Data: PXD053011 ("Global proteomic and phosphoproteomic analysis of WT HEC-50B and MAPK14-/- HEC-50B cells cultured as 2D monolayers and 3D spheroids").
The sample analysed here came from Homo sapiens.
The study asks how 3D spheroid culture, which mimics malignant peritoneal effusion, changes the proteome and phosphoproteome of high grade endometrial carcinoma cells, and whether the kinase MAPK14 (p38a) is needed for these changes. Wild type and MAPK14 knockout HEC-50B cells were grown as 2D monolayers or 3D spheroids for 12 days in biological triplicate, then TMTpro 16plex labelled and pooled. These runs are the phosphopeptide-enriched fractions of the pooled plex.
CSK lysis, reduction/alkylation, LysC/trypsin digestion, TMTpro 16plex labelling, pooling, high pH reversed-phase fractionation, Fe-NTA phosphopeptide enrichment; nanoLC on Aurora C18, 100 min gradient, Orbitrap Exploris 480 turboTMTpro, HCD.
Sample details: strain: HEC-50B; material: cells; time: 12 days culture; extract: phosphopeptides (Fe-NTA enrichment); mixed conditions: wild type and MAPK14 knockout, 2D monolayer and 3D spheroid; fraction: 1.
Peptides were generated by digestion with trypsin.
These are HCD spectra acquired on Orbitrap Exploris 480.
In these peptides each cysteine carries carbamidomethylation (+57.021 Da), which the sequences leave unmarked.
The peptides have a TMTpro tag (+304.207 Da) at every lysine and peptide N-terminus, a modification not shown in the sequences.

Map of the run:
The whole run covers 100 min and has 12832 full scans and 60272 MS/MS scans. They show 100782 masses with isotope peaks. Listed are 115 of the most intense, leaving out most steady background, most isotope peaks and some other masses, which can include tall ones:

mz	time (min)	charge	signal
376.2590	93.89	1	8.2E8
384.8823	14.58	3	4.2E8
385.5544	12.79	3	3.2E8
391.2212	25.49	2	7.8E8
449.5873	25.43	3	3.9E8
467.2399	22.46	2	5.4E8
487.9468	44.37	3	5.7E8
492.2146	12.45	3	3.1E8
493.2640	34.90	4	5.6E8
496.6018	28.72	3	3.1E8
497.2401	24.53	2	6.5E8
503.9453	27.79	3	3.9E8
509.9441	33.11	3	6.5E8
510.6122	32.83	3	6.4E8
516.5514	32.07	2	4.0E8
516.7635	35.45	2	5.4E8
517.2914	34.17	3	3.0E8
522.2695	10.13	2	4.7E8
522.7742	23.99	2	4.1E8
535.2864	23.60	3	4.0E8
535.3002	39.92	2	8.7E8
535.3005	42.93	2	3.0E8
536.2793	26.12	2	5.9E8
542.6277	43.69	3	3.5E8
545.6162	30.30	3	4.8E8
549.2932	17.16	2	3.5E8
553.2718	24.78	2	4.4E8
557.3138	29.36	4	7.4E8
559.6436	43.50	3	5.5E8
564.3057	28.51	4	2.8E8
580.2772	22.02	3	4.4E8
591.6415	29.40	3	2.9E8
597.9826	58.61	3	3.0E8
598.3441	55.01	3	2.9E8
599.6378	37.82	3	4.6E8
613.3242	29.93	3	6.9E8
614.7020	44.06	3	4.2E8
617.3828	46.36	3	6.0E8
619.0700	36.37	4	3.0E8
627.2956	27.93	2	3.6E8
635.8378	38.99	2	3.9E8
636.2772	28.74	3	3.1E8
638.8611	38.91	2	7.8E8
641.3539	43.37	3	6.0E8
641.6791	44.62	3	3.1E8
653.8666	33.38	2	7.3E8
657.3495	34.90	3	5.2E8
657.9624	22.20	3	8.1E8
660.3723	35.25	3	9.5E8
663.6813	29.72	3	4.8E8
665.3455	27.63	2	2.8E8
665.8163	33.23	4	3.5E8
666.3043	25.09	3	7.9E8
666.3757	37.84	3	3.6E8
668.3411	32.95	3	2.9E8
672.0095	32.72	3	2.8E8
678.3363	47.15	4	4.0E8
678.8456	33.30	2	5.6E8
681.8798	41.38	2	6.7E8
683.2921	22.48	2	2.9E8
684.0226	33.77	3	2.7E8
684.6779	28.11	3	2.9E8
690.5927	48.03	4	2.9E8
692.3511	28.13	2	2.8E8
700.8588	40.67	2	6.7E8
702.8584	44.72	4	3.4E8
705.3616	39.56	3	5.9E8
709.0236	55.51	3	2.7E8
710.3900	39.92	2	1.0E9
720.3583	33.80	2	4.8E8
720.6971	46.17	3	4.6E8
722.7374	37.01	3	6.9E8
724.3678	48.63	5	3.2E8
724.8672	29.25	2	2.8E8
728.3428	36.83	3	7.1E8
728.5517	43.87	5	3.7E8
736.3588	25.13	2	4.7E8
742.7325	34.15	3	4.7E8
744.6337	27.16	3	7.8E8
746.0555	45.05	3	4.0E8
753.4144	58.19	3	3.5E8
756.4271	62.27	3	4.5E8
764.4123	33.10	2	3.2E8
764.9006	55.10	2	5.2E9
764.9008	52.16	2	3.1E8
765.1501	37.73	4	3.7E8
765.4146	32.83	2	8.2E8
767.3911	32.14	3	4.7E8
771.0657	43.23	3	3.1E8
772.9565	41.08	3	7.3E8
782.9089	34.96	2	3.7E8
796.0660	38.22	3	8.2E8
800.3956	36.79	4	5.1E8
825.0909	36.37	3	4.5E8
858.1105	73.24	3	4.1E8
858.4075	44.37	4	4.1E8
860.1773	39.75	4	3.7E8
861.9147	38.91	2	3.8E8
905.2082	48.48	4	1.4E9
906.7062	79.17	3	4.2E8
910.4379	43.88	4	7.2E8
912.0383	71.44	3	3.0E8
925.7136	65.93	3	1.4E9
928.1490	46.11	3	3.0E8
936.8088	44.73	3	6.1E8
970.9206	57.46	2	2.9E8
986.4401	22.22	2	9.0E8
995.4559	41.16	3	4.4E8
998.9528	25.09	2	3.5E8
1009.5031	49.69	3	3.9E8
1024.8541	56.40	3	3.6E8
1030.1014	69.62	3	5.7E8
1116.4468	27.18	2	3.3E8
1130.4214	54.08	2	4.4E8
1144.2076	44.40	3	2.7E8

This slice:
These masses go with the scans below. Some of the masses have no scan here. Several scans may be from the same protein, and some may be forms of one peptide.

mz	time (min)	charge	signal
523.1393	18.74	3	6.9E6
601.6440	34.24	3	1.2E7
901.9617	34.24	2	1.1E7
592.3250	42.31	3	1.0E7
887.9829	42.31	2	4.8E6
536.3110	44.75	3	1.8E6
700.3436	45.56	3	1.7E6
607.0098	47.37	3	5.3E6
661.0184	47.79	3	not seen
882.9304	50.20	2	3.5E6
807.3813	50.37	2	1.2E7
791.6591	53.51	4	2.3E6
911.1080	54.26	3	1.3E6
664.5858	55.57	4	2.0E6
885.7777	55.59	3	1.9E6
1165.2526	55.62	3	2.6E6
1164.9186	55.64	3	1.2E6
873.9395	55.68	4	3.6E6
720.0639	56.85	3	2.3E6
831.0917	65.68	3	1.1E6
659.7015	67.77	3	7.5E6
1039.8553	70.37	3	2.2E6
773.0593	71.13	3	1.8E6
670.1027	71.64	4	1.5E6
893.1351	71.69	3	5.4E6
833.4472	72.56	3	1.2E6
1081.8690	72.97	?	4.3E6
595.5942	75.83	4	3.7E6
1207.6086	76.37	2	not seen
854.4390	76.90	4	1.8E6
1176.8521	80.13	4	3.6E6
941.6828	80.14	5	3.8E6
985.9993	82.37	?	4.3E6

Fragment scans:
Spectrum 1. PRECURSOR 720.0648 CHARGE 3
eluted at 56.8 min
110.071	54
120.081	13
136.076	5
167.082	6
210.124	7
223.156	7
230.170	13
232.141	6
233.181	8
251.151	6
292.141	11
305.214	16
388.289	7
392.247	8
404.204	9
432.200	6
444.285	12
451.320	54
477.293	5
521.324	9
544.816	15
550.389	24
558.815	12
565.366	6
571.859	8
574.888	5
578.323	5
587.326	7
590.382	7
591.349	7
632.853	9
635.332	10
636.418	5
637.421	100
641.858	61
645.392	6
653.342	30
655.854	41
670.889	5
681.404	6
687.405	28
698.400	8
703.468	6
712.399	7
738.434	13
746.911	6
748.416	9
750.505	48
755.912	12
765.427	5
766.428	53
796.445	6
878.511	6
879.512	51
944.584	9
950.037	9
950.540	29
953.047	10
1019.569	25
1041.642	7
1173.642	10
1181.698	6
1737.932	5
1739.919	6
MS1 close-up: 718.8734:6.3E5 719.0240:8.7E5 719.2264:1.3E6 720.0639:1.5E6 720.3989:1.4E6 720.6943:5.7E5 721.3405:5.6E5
Candidate: SSSSLLAS(+79.97)PGHISVK 99%
From: Extended synaptotagmin-2 (ESYT2, A0FGR8)
Explained peaks:
110.071  immonium H
223.156  HI-CO internal
251.151  HI internal
292.141  PGH internal
305.214  intact tag
392.247  b1
444.285  y5^2
451.320  y1
521.324  y7^2
550.389  y2
591.349  y9-H3PO4^2
635.332  b4-H2O
637.421  y3
653.342  b4
655.854  b11-H3PO4^2
687.405  parent-H3PO4^3
712.399  b12-H3PO4^2
738.434  a5
748.416  b5-H2O
750.505  y4
755.912  b13-H3PO4^2
766.428  b5
879.512  b6
944.584  y6
950.540  b7
1019.569  b8-H3PO4
1041.642  y7
1173.642  b10-H3PO4
1181.698  y9-H3PO4

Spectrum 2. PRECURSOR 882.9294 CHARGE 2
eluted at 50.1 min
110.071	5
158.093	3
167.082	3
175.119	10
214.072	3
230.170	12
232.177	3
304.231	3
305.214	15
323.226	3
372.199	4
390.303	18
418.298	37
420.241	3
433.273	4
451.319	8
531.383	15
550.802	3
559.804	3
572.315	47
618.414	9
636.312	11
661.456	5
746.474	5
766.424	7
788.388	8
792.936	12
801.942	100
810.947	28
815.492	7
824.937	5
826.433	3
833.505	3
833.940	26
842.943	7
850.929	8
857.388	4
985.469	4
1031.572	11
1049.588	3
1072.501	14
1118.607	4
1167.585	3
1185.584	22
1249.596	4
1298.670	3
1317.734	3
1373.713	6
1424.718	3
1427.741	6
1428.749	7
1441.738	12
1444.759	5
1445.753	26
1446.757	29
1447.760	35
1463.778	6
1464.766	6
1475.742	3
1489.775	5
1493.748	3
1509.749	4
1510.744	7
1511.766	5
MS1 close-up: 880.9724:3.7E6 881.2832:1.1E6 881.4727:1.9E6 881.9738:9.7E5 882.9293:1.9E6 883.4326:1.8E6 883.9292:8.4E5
Candidate: ILSQST(+79.97)DSLNM(+15.99)R 70%; ILSQS(+79.97)TDSLNM(+15.99)R 20%; ILSQSTDS(+79.97)LNM(+15.99)R 10%
From: Rho guanine nucleotide exchange factor 2 (ARHGEF2, Q92974)
Explained peaks (top candidate):
158.093  y1-NH3
175.119  y1
305.214  intact tag
372.199  y3-CH4SO
390.303  a1
418.298  b1
531.383  b2
572.315  y5-CH4SO
618.414  b3
636.312  y5
746.474  b4
815.492  b5-H2O
833.505  b5
833.940  parent-H3PO4^2
850.929  parent-CH4SO^2
1031.572  b7-H3PO4
1118.607  b8-H3PO4

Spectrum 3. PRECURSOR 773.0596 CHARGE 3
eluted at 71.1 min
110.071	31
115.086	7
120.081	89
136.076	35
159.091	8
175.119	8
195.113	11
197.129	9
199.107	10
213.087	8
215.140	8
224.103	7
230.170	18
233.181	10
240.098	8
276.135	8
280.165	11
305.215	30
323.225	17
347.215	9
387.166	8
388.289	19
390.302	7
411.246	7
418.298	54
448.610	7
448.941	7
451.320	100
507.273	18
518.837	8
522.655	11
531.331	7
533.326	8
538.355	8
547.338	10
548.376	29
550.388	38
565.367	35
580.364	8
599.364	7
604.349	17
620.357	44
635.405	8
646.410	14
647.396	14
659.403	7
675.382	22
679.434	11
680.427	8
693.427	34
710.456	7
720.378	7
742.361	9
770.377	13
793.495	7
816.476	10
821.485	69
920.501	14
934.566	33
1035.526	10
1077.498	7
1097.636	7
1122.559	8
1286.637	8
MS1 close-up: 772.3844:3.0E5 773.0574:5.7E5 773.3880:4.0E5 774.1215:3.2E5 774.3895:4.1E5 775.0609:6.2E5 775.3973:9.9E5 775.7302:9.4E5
Candidate: LFQQIYSDGS(+79.97)DEVK 95%
From: Protein SGT1 homolog (SUGT1, Q9Y2Z0)
Explained peaks:
120.081  immonium F
136.076  immonium Y
276.135  FQ internal
305.215  intact tag
390.302  a1
418.298  b1
451.320  y1
550.388  y2
565.367  b2
679.434  y3
693.427  b3
793.495  a4
821.485  b4
920.501  y6-H3PO4
934.566  b5
1035.526  y7-H3PO4
1097.636  b6
1122.559  y8-H3PO4

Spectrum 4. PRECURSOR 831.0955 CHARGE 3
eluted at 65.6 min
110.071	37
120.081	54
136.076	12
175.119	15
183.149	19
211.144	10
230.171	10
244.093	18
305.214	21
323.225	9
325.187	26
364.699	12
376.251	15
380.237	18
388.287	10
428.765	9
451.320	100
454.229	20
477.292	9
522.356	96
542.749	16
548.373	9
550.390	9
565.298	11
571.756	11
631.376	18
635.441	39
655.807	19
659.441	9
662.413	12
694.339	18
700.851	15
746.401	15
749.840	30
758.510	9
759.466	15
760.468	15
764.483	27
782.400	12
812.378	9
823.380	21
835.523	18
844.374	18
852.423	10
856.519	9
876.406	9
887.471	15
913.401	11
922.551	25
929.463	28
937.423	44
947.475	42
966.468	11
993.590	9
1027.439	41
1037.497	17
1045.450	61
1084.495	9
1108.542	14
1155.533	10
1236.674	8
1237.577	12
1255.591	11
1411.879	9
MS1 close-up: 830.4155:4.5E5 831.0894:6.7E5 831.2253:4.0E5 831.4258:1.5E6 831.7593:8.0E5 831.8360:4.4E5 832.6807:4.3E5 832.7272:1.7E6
Candidate: ASS(+79.97)VDSNPLNEASAELAK 55%; AS(+79.97)SVDSNPLNEASAELAK 30%
From: Protein Shroom4 (SHROOM4, Q9ULL8)
Explained peaks (top candidate):
183.149  PL-CO internal
211.144  PL internal
244.093  NE internal
305.214  intact tag
325.187  NPL internal
376.251  b1
451.320  y1
454.229  PLNE internal
522.356  y2
631.376  b4-H3PO4
635.441  y3
746.401  b5-H3PO4
764.483  y4
835.523  y5
844.374  b5
913.401  b6-H2O
922.551  y6
947.475  b7-H3PO4
993.590  y7
1027.439  b7-H2O
1045.450  b7
1236.674  y9
1237.577  b9-H2O
1255.591  b9

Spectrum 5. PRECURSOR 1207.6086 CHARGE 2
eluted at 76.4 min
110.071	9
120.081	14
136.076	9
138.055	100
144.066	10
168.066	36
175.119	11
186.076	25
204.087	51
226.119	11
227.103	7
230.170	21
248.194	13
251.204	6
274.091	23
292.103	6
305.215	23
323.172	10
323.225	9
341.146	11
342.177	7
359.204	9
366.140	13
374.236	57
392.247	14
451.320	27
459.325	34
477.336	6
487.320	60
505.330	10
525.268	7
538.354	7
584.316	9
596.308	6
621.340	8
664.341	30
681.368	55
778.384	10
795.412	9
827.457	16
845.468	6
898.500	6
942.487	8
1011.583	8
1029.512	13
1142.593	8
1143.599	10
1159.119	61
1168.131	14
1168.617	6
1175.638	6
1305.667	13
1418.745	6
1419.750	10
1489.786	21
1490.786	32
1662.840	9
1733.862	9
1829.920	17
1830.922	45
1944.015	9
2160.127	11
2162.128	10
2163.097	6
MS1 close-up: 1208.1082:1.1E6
Candidate: S(+79.97)LPAGDALYLSFNPPQPSR 99%
From: Rho guanine nucleotide exchange factor 2 (ARHGEF2, Q92974)
Explained peaks:
120.081  immonium F
136.076  immonium Y
175.119  y1
226.119  PAG internal
305.215  intact tag
323.172  PPQ internal
341.146  PAGD internal
342.177  y3-NH3
359.204  y3
487.320  b2-H3PO4
525.268  PAGDAL internal
584.316  y5
664.341  b3-H2O
681.368  y6
778.384  y7-NH3
795.412  y7
827.457  b6-H3PO4
898.500  b7-H3PO4
942.487  y8
1011.583  b8-H3PO4
1029.512  y9
1142.593  y10
1143.599  y10 isotope
1305.667  y11
1418.745  y12
1489.786  y13
1490.786  y13 isotope
1733.862  b13
1829.920  y17
1830.922  b14

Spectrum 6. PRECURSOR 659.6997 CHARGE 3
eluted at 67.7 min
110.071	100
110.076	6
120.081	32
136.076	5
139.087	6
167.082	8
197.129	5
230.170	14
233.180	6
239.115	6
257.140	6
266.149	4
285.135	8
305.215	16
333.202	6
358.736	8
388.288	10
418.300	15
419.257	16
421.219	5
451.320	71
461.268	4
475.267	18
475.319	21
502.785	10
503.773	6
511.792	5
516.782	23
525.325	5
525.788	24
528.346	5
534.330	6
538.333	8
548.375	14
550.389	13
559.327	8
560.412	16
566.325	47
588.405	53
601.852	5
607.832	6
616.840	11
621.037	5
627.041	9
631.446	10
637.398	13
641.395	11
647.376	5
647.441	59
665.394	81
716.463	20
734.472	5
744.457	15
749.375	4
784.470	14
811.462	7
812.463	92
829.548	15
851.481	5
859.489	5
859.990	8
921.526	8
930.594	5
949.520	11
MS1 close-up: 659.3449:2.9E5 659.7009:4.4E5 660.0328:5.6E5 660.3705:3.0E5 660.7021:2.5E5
Candidate: NFVFHTLS(+79.97)PVK 95%
From: Claspin (CLSPN, Q9HAW4)
Explained peaks:
110.071  immonium H
120.081  immonium F
197.129  PV internal
239.115  HT internal
257.140  FH-CO internal
285.135  FH internal
305.215  intact tag
358.736  y4-H3PO4^2
419.257  b1
451.320  y1
475.267  b5^2
516.782  b6-H2O^2
525.788  b6^2
534.330  y7-H3PO4^2
538.333  a2
550.389  y2
566.325  b2
616.840  b8-H3PO4^2
627.041  parent-H3PO4^3
637.398  a3
647.441  y3
665.394  b3
716.463  y4-H3PO4
784.470  a4
812.463  b4
829.548  y5-H3PO4
921.526  a5
930.594  y6-H3PO4
949.520  b5

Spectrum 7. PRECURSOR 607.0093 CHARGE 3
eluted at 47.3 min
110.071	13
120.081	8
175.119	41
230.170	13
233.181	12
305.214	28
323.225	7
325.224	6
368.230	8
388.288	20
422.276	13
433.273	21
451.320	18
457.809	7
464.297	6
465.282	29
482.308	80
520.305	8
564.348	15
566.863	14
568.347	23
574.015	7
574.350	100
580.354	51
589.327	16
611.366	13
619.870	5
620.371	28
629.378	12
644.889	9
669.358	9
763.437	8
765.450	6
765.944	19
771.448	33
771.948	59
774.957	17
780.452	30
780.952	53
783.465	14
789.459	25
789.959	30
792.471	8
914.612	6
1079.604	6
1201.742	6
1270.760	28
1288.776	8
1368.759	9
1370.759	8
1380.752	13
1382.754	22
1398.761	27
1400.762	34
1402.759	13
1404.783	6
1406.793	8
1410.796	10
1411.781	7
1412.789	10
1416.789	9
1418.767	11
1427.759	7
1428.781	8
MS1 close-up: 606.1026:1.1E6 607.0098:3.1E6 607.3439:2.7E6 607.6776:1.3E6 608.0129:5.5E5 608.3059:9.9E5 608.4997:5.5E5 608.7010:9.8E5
Candidate: QSS(+79.97)FAKPPLR 98%
From: Tetratricopeptide repeat protein 28 (TTC28, Q96AY4)
Explained peaks:
120.081  immonium F
175.119  y1
305.214  intact tag
368.230  y3-NH3
433.273  b1
457.809  y5^2
464.297  y4-H2O
465.282  y4-NH3
482.308  y4
520.305  b2
566.863  y7^2
574.350  parent-H3PO4^3
589.327  b3-H3PO4
620.371  b6-H3PO4^2
644.889  y9-H3PO4^2
669.358  b6^2
914.612  y5
1201.742  y8-H3PO4
1288.776  y9-H3PO4

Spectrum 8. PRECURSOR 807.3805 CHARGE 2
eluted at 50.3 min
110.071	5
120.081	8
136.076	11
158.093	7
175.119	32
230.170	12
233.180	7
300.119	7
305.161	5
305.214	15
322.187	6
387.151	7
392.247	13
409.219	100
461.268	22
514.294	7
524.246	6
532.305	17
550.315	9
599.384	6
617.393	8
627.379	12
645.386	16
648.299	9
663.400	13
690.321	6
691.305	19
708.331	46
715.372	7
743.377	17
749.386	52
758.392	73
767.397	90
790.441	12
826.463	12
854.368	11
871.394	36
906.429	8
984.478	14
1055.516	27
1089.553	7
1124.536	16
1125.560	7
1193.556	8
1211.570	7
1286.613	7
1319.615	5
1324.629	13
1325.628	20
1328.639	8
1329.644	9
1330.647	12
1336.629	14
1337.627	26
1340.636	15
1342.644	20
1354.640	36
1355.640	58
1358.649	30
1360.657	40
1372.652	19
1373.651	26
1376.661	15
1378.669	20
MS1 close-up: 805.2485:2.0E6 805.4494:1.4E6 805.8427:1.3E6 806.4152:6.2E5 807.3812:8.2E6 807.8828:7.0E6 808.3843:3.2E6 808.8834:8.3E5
Candidate: SS(+79.97)AIYPSDSFR 99%
From: Rho guanine nucleotide exchange factor 2 (ARHGEF2, Q92974)
Explained peaks:
120.081  immonium F
136.076  immonium Y
158.093  y1-NH3
175.119  y1
300.119  PSD internal
305.161  y2-NH3
305.214  intact tag
322.187  y2
387.151  PSDS internal
392.247  b1
409.219  y3
461.268  b2-H3PO4
524.246  y4
532.305  b3-H3PO4
645.386  b4-H3PO4
690.321  y6-H2O
691.305  y6-NH3
708.331  y6
758.392  parent-H3PO4^2
854.368  y7-NH3
871.394  y7
906.429  b5
984.478  y8
1055.516  y9
1124.536  y10-H3PO4

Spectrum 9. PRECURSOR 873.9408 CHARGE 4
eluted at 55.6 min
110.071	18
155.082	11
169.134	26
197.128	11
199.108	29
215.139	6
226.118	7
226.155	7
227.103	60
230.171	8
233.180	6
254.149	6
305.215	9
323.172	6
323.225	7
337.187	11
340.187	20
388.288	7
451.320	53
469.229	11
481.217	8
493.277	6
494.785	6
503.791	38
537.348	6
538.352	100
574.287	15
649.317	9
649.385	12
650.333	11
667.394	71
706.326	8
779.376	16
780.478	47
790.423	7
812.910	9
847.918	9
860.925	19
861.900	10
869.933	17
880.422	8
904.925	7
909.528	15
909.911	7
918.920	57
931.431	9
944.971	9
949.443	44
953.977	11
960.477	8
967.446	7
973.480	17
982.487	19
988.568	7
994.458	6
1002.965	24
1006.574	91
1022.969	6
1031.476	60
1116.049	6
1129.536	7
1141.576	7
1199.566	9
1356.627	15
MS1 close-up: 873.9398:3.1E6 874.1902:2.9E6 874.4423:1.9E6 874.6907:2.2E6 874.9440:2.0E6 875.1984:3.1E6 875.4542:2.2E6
Candidate: SEEETS(+79.97)PLVTHQNPAGPVASAPELESK 95%
From: Neutral amino acid transporter A (SLC1A4, P43007)
Explained peaks:
110.071  immonium H
155.082  GP internal
169.134  PV-CO internal
197.128  PV internal
199.108  PE-CO internal
226.118  PAG internal
227.103  PE internal
254.149  GPV internal
305.215  intact tag
323.172  PAGP internal
340.187  PEL internal
451.320  y1
469.229  PELE internal
481.217  THQN internal
493.277  PAGPVA internal
494.785  y6-H2O^2
503.791  y6^2
538.352  y2
649.385  y3-H2O
650.333  b3
667.394  y3
779.376  b4
780.478  y4
812.910  b12-H3PO4^2
861.900  b12^2
869.933  b13-H3PO4^2
880.422  b5
909.528  y5
909.911  b13-H2O^2
918.920  b13^2
949.443  b6-H3PO4
953.977  b15-H3PO4^2
967.446  b14^2
982.487  b16-H3PO4^2
988.568  y6-H2O
994.458  b15-NH3^2
1002.965  b15^2
1006.574  y6
1022.969  b16-NH3^2
1031.476  b16^2
1129.536  b18^2
1199.566  b20-H2O^2
1356.627  b9

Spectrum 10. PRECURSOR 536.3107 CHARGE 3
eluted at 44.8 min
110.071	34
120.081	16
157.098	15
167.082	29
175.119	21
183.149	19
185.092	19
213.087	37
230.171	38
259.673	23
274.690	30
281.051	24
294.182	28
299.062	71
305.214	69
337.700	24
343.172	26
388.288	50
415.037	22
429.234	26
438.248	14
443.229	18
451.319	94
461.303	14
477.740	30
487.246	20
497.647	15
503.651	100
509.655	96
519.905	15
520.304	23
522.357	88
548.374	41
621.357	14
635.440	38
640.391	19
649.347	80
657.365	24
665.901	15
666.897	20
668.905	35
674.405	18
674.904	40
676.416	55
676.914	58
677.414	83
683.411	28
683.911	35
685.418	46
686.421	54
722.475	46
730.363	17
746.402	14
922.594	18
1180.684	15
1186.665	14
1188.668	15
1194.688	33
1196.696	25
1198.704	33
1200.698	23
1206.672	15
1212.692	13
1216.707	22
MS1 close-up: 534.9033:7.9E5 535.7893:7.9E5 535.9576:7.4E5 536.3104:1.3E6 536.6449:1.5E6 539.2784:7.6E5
Candidate: GRS(+79.97)SLSLAK 95%
From: Rho guanine nucleotide exchange factor 2 (ARHGEF2, Q92974)
Explained peaks:
259.673  b2^2
294.182  b3-H3PO4^2
305.214  intact tag
337.700  b4-H3PO4^2
343.172  b3^2
443.229  b5^2
451.319  y1
477.740  b6-H2O^2
503.651  parent-H3PO4^3
522.357  y2
635.440  y3
722.475  y4
922.594  y6

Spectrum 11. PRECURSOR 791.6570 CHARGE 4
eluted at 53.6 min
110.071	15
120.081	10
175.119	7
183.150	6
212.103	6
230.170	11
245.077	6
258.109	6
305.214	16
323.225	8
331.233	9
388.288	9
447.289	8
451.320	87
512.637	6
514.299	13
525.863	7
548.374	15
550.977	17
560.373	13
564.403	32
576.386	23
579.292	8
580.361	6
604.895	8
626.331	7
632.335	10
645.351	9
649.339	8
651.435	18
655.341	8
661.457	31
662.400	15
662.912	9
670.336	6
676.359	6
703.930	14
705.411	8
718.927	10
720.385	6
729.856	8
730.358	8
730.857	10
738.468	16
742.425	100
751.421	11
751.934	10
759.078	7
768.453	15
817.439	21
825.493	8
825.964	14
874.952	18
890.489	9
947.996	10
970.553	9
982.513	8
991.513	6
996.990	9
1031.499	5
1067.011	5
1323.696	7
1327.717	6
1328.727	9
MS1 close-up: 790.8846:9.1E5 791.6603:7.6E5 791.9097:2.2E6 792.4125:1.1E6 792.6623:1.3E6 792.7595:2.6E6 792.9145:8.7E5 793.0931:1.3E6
Candidate: KVTLTGDT(+79.97)EDEDSASTSSSLK 98%
From: Bromodomain adjacent to zinc finger domain protein 2B (BAZ2B, Q9UIF8)
Explained peaks:
245.077  ED internal
305.214  intact tag
451.320  y1
525.863  b4^2
564.403  y2
576.386  b5^2
604.895  b6^2
651.435  y3
703.930  b8-H3PO4^2
738.468  y4
768.453  b9-H3PO4^2
817.439  b9^2
825.493  y5
825.964  b10-H3PO4^2
874.952  b10^2
890.489  b11-H3PO4^2
947.996  b12-H3PO4^2
991.513  b13-H3PO4^2
996.990  b12^2
1031.499  b13-H2O^2
1067.011  b14-H2O^2

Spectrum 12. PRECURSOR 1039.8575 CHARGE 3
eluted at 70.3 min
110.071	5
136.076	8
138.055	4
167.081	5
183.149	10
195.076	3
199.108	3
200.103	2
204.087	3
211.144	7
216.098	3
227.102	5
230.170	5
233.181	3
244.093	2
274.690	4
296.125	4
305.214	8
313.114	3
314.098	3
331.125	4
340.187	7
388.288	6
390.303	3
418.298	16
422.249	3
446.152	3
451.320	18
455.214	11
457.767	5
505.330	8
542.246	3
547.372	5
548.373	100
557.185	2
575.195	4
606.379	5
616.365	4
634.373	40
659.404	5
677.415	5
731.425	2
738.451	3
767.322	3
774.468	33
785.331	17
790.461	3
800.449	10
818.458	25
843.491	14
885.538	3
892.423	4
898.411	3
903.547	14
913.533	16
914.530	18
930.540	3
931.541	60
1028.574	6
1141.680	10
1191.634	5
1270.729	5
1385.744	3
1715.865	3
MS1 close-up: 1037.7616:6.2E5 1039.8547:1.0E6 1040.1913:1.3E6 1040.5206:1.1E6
Candidate: LSEPSLPIEDSQDLYNAS(+79.97)PEPK 99%
From: Claspin (CLSPN, Q9HAW4)
Explained peaks:
136.076  immonium Y
183.149  LP-CO internal
199.108  EP-CO internal
211.144  LP internal
216.098  SQ internal
227.102  EP internal
244.093  QD internal
274.690  y2^2
305.214  intact tag
313.114  DSQ-H2O internal
331.125  DSQ internal
340.187  PIE internal
390.303  a1
418.298  b1
422.249  y5-H3PO4^2
446.152  DSQD internal
451.320  y1
455.214  PIED internal
457.767  y6-H3PO4^2
505.330  b2
542.246  PIEDS internal
548.373  y2
606.379  a3
616.365  b3-H2O
634.373  b3
659.404  y3-H2O
677.415  y3
731.425  b4
774.468  y4
790.461  a5
800.449  b5-H2O
818.458  b5
843.491  y5-H3PO4
903.547  a6
913.533  b6-H2O
914.530  y6-H3PO4
931.541  b6
1141.680  b8
1191.634  y8-H3PO4
1270.729  b9
1385.744  b10
1715.865  b13

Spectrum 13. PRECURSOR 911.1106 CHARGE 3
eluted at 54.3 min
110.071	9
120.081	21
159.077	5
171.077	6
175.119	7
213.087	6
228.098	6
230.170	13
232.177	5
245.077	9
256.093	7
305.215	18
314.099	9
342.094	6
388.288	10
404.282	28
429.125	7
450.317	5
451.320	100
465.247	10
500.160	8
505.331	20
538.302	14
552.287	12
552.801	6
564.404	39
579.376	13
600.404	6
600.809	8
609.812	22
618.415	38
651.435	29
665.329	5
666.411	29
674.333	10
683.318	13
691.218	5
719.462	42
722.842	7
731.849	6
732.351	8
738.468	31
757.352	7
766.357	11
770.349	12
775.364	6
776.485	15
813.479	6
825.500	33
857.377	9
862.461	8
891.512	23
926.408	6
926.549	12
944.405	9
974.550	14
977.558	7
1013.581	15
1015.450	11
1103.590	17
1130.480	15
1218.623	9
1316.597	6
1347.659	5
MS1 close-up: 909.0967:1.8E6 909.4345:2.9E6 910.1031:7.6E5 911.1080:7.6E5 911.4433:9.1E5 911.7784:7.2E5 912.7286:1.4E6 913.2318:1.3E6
Against scan 11, the neutral mass is about 432.29 Da lighter. Shared peaks include that scan's y1, y2, y3, y4 and y5.
Candidate: VTLTGDT(+79.97)EDEDSASTSSSLK 99%
From: Bromodomain adjacent to zinc finger domain protein 2B (BAZ2B, Q9UIF8)
Explained peaks:
159.077  TG internal
245.077  ED internal
305.215  intact tag
404.282  b1
451.320  y1
505.331  b2
564.404  y2
600.404  b3-H2O
618.415  b3
651.435  y3
719.462  b4
738.468  y4
776.485  b5
825.500  y5
891.512  b6
926.549  y6
974.550  b7-H3PO4
1013.581  y7
1103.590  b8-H3PO4
1218.623  b9-H3PO4
1316.597  b9
1347.659  b10-H3PO4

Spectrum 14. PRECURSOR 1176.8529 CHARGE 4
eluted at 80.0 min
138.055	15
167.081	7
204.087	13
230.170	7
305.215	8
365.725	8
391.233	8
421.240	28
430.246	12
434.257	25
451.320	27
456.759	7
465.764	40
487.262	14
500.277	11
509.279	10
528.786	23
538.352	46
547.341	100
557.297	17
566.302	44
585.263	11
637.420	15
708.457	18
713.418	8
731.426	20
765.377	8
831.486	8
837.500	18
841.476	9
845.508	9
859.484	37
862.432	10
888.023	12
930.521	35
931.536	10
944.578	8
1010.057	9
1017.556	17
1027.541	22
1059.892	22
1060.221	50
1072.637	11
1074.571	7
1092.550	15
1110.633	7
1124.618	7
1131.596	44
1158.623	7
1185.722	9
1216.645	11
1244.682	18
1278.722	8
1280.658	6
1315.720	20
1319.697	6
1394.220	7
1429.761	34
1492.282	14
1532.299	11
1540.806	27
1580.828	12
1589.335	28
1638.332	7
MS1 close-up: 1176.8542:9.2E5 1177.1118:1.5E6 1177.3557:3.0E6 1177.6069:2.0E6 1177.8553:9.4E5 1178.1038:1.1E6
Candidate: ELPSQASGGLANPPPVNLEDS(+79.97)LDEDLIRNPASSVEAVSK 99%
From: Ubinuclein-1 (UBN1, Q9NPG3)
Explained peaks:
305.215  intact tag
391.233  PPPV internal
434.257  b1
451.320  y1
538.352  y2
547.341  b2
637.420  y3
708.457  y4
713.418  b4-H2O
731.426  b4
831.486  y13^2
837.500  y5
841.476  b5-H2O
859.484  b5
888.023  y14^2
930.521  b6
1010.057  y16^2
1017.556  b7
1074.571  b8
1092.550  y27^3
1110.633  y8
1131.596  b9
1158.623  y19-H3PO4^2
1244.682  b10
1278.722  y10
1280.658  y21-H3PO4^2
1315.720  b11
1394.220  y23-H3PO4^2
1429.761  b12
1492.282  y25-H3PO4^2
1540.806  y26-H3PO4^2
1589.335  y27-H3PO4^2
1638.332  y27^2

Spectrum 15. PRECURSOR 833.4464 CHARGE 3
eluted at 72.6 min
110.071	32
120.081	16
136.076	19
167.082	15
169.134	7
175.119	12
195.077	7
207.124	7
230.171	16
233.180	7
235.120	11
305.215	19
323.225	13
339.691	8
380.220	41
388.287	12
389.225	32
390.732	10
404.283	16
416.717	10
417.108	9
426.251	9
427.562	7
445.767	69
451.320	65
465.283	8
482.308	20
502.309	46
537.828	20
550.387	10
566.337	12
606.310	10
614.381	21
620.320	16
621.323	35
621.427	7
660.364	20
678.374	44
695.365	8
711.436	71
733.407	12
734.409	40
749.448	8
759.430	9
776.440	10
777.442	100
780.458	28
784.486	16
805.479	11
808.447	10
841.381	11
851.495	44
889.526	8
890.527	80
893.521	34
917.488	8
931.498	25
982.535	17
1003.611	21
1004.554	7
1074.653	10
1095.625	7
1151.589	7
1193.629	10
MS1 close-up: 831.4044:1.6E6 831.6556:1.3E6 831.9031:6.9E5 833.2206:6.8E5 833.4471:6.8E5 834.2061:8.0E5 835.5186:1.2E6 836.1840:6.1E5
Candidate: GASGTVLLAGSSLMAS(+79.97)PYK 99%
From: Ubinuclein-1 (UBN1, Q9NPG3)
Explained peaks:
136.076  immonium Y
305.215  intact tag
390.732  y4-H3PO4^2
426.251  y5-H3PO4^2
451.320  y1
614.381  y2
660.364  b5-H2O
678.374  b5
711.436  y3
749.448  a6
759.430  b6-H2O
777.442  b6
780.458  y4-H3PO4
851.495  y5-H3PO4
890.527  b7
982.535  y6-H3PO4
1003.611  b8
1074.653  b9
1095.625  y7-H3PO4

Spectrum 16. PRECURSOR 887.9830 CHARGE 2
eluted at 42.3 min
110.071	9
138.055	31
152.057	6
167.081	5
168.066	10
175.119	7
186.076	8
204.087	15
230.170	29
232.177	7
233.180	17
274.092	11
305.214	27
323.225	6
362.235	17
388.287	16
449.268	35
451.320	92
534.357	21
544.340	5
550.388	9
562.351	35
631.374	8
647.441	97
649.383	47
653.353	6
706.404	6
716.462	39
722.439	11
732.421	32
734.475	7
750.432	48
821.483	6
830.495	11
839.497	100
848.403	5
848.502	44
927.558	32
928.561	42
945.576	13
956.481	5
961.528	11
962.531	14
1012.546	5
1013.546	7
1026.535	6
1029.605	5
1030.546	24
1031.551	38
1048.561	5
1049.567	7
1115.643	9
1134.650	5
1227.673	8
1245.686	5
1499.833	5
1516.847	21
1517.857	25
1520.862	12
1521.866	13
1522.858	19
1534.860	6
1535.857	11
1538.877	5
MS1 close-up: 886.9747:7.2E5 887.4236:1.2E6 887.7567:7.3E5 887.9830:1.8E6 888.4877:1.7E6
Candidate: GSISTPNS(+79.97)PVK 99%
From: Tetratricopeptide repeat protein 28 (TTC28, Q96AY4)
Explained peaks:
305.214  intact tag
362.235  b1
449.268  b2
451.320  y1
534.357  a3
544.340  b3-H2O
550.388  y2
562.351  b3
631.374  b4-H2O
647.441  y3
649.383  b4
716.462  y4-H3PO4
722.439  a5
732.421  b5-H2O
750.432  b5
927.558  y6-H3PO4
961.528  b7
1030.546  b8-H3PO4
1115.643  y8-H3PO4

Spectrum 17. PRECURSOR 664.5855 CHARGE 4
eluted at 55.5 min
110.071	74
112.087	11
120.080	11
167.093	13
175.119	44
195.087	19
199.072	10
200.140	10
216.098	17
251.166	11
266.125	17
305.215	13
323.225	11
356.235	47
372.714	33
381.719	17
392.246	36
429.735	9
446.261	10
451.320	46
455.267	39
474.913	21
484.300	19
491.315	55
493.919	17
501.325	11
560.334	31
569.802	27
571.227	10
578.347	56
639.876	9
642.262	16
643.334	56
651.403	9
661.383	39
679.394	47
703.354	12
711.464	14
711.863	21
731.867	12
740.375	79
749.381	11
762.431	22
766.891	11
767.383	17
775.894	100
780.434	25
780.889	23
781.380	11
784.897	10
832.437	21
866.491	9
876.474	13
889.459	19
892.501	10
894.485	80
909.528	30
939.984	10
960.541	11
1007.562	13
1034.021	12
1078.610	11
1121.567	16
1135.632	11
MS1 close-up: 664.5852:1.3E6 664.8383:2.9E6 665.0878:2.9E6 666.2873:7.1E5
Candidate: SVSTTNIAGHFNDES(+79.97)PLGLRR 99%
From: Rho guanine nucleotide exchange factor 2 (ARHGEF2, Q92974)
Explained peaks:
110.071  immonium H
112.087  immonium R-NH3
120.080  immonium F
167.093  GH-CO internal
175.119  y1
195.087  GH internal
216.098  TN internal
251.166  y4^2
266.125  AGH internal
305.215  intact tag
356.235  y6^2
392.246  b1
455.267  y8-H3PO4^2
484.300  y4-NH3
491.315  b2
501.325  y4
560.334  b3-H2O
569.802  y10-H3PO4^2
578.347  b3
643.334  y11-H3PO4^2
651.403  a4
661.383  b4-H2O
679.394  b4
711.464  y6
711.863  y12-H3PO4^2
740.375  y13-H3PO4^2
762.431  b5-H2O
775.894  y14-H3PO4^2
832.437  y15-H3PO4^2
866.491  a6
876.474  b6-H2O
889.459  y16-H3PO4^2
894.485  b6
909.528  y8-H3PO4
939.984  y17-H3PO4^2
1007.562  b7
1034.021  y19-H3PO4^2
1078.610  b8
1135.632  b9

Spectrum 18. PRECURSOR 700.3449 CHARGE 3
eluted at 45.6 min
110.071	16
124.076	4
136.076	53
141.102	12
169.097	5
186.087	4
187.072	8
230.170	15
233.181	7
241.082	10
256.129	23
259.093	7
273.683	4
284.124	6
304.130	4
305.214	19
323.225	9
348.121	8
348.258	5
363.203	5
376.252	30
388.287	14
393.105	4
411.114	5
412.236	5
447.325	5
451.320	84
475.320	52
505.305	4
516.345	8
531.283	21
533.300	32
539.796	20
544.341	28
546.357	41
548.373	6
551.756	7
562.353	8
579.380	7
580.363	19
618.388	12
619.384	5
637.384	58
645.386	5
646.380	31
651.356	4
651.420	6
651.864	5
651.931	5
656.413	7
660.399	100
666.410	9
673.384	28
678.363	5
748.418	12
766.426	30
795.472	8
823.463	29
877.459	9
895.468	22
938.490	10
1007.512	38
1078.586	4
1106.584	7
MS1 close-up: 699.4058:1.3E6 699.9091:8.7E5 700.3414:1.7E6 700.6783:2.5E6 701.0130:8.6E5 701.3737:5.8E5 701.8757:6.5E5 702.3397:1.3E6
Candidate: AVANYDS(+79.97)VEEGEK 99%
From: Peroxisomal multifunctional enzyme type 2 (HSD17B4, P51659)
Explained peaks:
136.076  immonium Y
186.087  AN internal
187.072  EG internal
241.082  EE-H2O internal
259.093  EE internal
305.214  intact tag
348.258  a1
376.252  b1
447.325  a2
451.320  y1
475.320  b2
546.357  b3
562.353  y2-H2O
580.363  y2
637.384  y3
660.399  b4
748.418  y4-H2O
766.426  y4
795.472  a5
823.463  b5
877.459  y5-H2O
895.468  y5
938.490  b6
1007.512  b7-H3PO4
1106.584  b8-H3PO4

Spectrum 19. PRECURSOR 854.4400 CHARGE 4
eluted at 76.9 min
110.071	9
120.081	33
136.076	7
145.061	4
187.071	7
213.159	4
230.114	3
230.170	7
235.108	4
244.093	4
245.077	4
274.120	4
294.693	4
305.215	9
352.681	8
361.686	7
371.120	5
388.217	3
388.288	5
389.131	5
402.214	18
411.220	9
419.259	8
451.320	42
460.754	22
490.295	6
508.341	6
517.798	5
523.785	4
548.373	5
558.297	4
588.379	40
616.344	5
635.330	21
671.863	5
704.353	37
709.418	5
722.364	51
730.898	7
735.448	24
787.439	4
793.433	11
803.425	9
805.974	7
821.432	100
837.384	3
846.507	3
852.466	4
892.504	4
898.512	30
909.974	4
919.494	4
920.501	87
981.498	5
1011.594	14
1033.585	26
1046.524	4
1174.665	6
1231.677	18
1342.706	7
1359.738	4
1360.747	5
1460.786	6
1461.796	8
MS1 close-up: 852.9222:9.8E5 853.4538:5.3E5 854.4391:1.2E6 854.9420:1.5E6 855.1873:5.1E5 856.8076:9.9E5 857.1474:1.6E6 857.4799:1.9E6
Candidate: NTDSVVIFSGEGSDELTQGYIYFHK 99%
From: Asparagine synthetase [glutamine-hydrolyzing] (ASNS, P08243)
Explained peaks:
110.071  immonium H
120.081  immonium F
136.076  immonium Y
145.061  SG internal
187.071  GE internal
213.159  VI internal
230.114  TQ internal
235.108  FS internal
244.093  GEG internal
245.077  DE internal
294.693  y2^2
305.215  intact tag
389.131  EGSD internal
419.259  b1
451.320  y1
588.379  y2
616.344  y7^2
635.330  b3
671.863  y8-NH3^2
704.353  b4-H2O
722.364  b4
730.898  y9^2
735.448  y3
787.439  y10^2
793.433  a5
803.425  b5-H2O
821.432  b5
892.504  a6
898.512  y4
920.501  b6
981.498  y14^2
1011.594  y5
1033.585  b7
1174.665  y6
1231.677  y7
1342.706  y8-NH3
1359.738  y8
1360.747  y8 isotope
1460.786  y9
1461.796  y9 isotope

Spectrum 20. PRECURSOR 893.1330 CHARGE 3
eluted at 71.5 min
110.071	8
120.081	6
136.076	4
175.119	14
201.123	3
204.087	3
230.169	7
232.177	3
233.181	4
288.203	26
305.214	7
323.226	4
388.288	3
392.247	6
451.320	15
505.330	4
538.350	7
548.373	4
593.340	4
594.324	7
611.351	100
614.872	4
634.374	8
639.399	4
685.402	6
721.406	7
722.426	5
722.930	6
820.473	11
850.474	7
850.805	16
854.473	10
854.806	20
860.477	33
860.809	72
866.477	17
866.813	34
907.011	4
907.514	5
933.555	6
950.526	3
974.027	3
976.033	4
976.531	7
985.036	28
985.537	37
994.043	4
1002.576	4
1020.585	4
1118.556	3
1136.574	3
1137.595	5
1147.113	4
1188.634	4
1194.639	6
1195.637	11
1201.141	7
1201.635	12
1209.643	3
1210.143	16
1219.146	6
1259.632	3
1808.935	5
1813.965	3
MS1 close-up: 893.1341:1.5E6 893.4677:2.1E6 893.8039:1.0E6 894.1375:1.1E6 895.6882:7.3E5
Candidate: SLESVLSLGPRPTGGGSS(+79.97)PPEIR 98%
From: Non-receptor tyrosine-protein kinase TNK1 (TNK1, Q13470)
Explained peaks:
175.119  y1
288.203  y2
305.214  intact tag
392.247  b1
505.330  b2
593.340  y5-H2O
594.324  y5-NH3
611.351  y5
634.374  b3
721.406  b4
722.426  b11^2
722.930  b11^2 isotope
820.473  b5
860.477  parent-H3PO4^3
860.809  parent-H3PO4^3 isotope
907.011  b16^2
907.514  b16^2 isotope
933.555  b6
950.526  b17^2
985.036  b18-H3PO4^2
985.537  b18-H3PO4^2 isotope
1002.576  b7-H2O
1020.585  b7
1136.574  y12-H3PO4

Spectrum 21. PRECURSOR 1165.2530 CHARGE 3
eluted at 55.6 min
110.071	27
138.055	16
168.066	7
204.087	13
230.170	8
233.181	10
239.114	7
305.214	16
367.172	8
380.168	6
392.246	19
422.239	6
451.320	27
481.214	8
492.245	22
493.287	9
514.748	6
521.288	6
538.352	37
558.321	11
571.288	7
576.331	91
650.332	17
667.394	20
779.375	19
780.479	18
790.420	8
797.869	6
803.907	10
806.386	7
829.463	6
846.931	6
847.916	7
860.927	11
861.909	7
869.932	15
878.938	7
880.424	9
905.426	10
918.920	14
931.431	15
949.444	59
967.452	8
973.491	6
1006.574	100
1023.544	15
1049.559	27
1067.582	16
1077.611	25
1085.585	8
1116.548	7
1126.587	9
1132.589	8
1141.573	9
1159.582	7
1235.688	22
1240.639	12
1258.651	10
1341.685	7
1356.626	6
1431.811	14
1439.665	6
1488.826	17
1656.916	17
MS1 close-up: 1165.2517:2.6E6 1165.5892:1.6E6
Candidate: SEEETS(+79.97)PLVTHQNPAGPVASAPELESK with an M+1 precursor 98%
From: Neutral amino acid transporter A (SLC1A4, P43007)
Explained peaks:
110.071  immonium H
239.114  TH internal
305.214  intact tag
367.172  THQ internal
380.168  HQN internal
392.246  b1
422.239  PAGPV internal
451.320  y1
481.214  THQN internal
521.288  b2
538.352  y2
650.332  b3
667.394  y3
779.375  b4
780.479  y4
797.869  b11^2
869.932  b13-H3PO4^2
880.424  b5
918.920  b13^2
949.444  b6-H3PO4
967.452  b14^2
1006.574  y6
1077.611  y7
1159.582  b8-H3PO4
1235.688  y9
1258.651  b9-H3PO4
1356.626  b9
1431.811  y11
1439.665  b10-H2O
1488.826  y12
1656.916  y14

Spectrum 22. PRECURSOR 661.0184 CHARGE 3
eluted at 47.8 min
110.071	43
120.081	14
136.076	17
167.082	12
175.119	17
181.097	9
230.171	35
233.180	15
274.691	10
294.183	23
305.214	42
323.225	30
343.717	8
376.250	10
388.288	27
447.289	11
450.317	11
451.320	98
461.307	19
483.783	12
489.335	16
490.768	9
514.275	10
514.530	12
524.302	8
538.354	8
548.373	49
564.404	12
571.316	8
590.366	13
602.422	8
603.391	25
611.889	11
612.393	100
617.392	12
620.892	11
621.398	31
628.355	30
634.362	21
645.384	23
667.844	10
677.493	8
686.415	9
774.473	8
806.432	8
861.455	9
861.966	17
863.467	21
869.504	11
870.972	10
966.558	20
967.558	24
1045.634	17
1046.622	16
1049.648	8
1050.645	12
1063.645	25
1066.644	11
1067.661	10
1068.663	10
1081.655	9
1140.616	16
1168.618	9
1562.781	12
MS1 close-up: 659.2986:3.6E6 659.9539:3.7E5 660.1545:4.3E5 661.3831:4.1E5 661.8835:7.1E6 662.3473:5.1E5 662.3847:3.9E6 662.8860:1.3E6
Candidate: RGPSFMTSPS(+79.97)PK with an M+1 precursor 95%
From: Claspin (CLSPN, Q9HAW4)
Explained peaks:
120.081  immonium F
274.691  y2^2
305.214  intact tag
451.320  y1
461.307  b1
490.768  b6^2
548.373  y2
617.392  y3-H3PO4
667.844  b10-H3PO4^2
1140.616  a8
1168.618  b8

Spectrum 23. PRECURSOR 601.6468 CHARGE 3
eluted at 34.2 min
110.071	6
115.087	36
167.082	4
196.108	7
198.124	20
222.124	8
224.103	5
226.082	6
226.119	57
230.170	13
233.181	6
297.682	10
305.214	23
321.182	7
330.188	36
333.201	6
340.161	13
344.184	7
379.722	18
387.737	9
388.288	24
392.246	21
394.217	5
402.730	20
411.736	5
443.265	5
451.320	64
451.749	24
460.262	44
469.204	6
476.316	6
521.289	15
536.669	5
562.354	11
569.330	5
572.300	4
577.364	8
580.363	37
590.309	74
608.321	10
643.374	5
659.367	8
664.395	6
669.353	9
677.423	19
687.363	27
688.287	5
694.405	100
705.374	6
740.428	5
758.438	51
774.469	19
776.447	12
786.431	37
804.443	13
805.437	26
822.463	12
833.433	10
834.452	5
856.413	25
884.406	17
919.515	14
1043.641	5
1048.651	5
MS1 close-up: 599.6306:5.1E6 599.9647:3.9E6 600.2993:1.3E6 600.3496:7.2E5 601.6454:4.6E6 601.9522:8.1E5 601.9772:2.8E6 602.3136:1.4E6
Candidate: SES(+79.97)PVPQNEK 99%
From: Bromodomain adjacent to zinc finger domain protein 2B (BAZ2B, Q9UIF8)
Explained peaks:
198.124  PQ-CO internal
226.119  PQ internal
305.214  intact tag
340.161  PQN internal
392.246  b1
402.730  y4-H2O^2
411.736  y4^2
451.320  y1
451.749  y5-NH3^2
460.262  y5^2
469.204  PQNE internal
521.289  b2
562.354  y2-H2O
580.363  y2
590.309  b3-H3PO4
687.363  b4-H3PO4
688.287  b3
694.405  y3
786.431  b5-H3PO4
805.437  y4-NH3
822.463  y4
856.413  a5
884.406  b5
919.515  y5

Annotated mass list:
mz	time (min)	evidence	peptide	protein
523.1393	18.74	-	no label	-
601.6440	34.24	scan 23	SES(+79.97)PVPQNEK	BAZ2B
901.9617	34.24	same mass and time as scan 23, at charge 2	SES(+79.97)PVPQNEK	BAZ2B
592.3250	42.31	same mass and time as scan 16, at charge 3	GSISTPNS(+79.97)PVK	TTC28
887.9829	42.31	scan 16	GSISTPNS(+79.97)PVK	TTC28
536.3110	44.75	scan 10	GRS(+79.97)SLSLAK	ARHGEF2
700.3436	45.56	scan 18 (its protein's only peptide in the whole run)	AVANYDS(+79.97)VEEGEK	HSD17B4 (rests on one peptide)
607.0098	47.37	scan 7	QSS(+79.97)FAKPPLR	TTC28
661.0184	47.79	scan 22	RGPSFMTSPS(+79.97)PK with an M+1 precursor	CLSPN
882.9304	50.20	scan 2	ILSQST(+79.97)DSLNM(+15.99)R (site uncertain)	ARHGEF2
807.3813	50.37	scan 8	SS(+79.97)AIYPSDSFR	ARHGEF2
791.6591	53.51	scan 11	KVTLTGDT(+79.97)EDEDSASTSSSLK	BAZ2B
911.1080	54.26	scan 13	VTLTGDT(+79.97)EDEDSASTSSSLK	BAZ2B
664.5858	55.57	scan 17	SVSTTNIAGHFNDES(+79.97)PLGLRR	ARHGEF2
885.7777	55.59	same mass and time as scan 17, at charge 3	SVSTTNIAGHFNDES(+79.97)PLGLRR	ARHGEF2
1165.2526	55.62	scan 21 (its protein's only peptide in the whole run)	SEEETS(+79.97)PLVTHQNPAGPVASAPELESK with an M+1 precursor	SLC1A4 (rests on one peptide)
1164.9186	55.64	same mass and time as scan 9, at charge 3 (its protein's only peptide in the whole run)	SEEETS(+79.97)PLVTHQNPAGPVASAPELESK	SLC1A4 (rests on one peptide)
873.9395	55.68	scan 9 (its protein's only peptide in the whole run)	SEEETS(+79.97)PLVTHQNPAGPVASAPELESK	SLC1A4 (rests on one peptide)
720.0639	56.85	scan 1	SSSSLLAS(+79.97)PGHISVK	ESYT2
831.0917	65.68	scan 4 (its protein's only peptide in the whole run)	ASS(+79.97)VDSNPLNEASAELAK (site uncertain)	SHROOM4 (rests on one peptide)
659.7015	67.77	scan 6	NFVFHTLS(+79.97)PVK	CLSPN
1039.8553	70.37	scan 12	LSEPSLPIEDSQDLYNAS(+79.97)PEPK	CLSPN
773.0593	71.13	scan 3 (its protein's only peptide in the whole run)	LFQQIYSDGS(+79.97)DEVK	SUGT1 (rests on one peptide)
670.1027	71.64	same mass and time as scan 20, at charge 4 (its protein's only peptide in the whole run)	SLESVLSLGPRPTGGGSS(+79.97)PPEIR	TNK1 (rests on one peptide)
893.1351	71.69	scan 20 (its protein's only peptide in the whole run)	SLESVLSLGPRPTGGGSS(+79.97)PPEIR	TNK1 (rests on one peptide)
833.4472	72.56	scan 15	GASGTVLLAGSSLMAS(+79.97)PYK	UBN1
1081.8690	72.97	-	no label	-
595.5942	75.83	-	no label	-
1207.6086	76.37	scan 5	S(+79.97)LPAGDALYLSFNPPQPSR	ARHGEF2
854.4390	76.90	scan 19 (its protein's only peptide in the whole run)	NTDSVVIFSGEGSDELTQGYIYFHK	ASNS (rests on one peptide)
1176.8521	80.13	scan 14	ELPSQASGGLANPPPVNLEDS(+79.97)LDEDLIRNPASSVEAVSK	UBN1
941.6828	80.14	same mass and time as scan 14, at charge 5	ELPSQASGGLANPPPVNLEDS(+79.97)LDEDLIRNPASSVEAVSK	UBN1
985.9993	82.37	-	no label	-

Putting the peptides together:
- Scans 2, 5, 8, 10 and 17: 5 peptides of Rho guanine nucleotide exchange factor 2 (ARHGEF2, Q92974). These scans cover residues 121-131, 140-181 and 886-904 of its 986 residues.
- Scans 6, 12 and 22: 3 peptides of Claspin (CLSPN, Q9HAW4). These scans cover residues 829-850, 1282-1292 and 1307-1318 of its 1339 residues.
- Scans 7 and 16: 2 peptides of Tetratricopeptide repeat protein 28 (TTC28, Q96AY4). These scans cover residues 1385-1394 and 2101-2111 of its 2481 residues.
- Scans 11, 13 and 23: 3 peptides of Bromodomain adjacent to zinc finger domain protein 2B (BAZ2B, Q9UIF8). These scans cover residues 1678-1687 and 2007-2027 of its 2168 residues.
- Scans 14 and 15: 2 peptides of Ubinuclein-1 (UBN1, Q9NPG3). These scans cover residues 640-678 and 1010-1028 of its 1134 residues.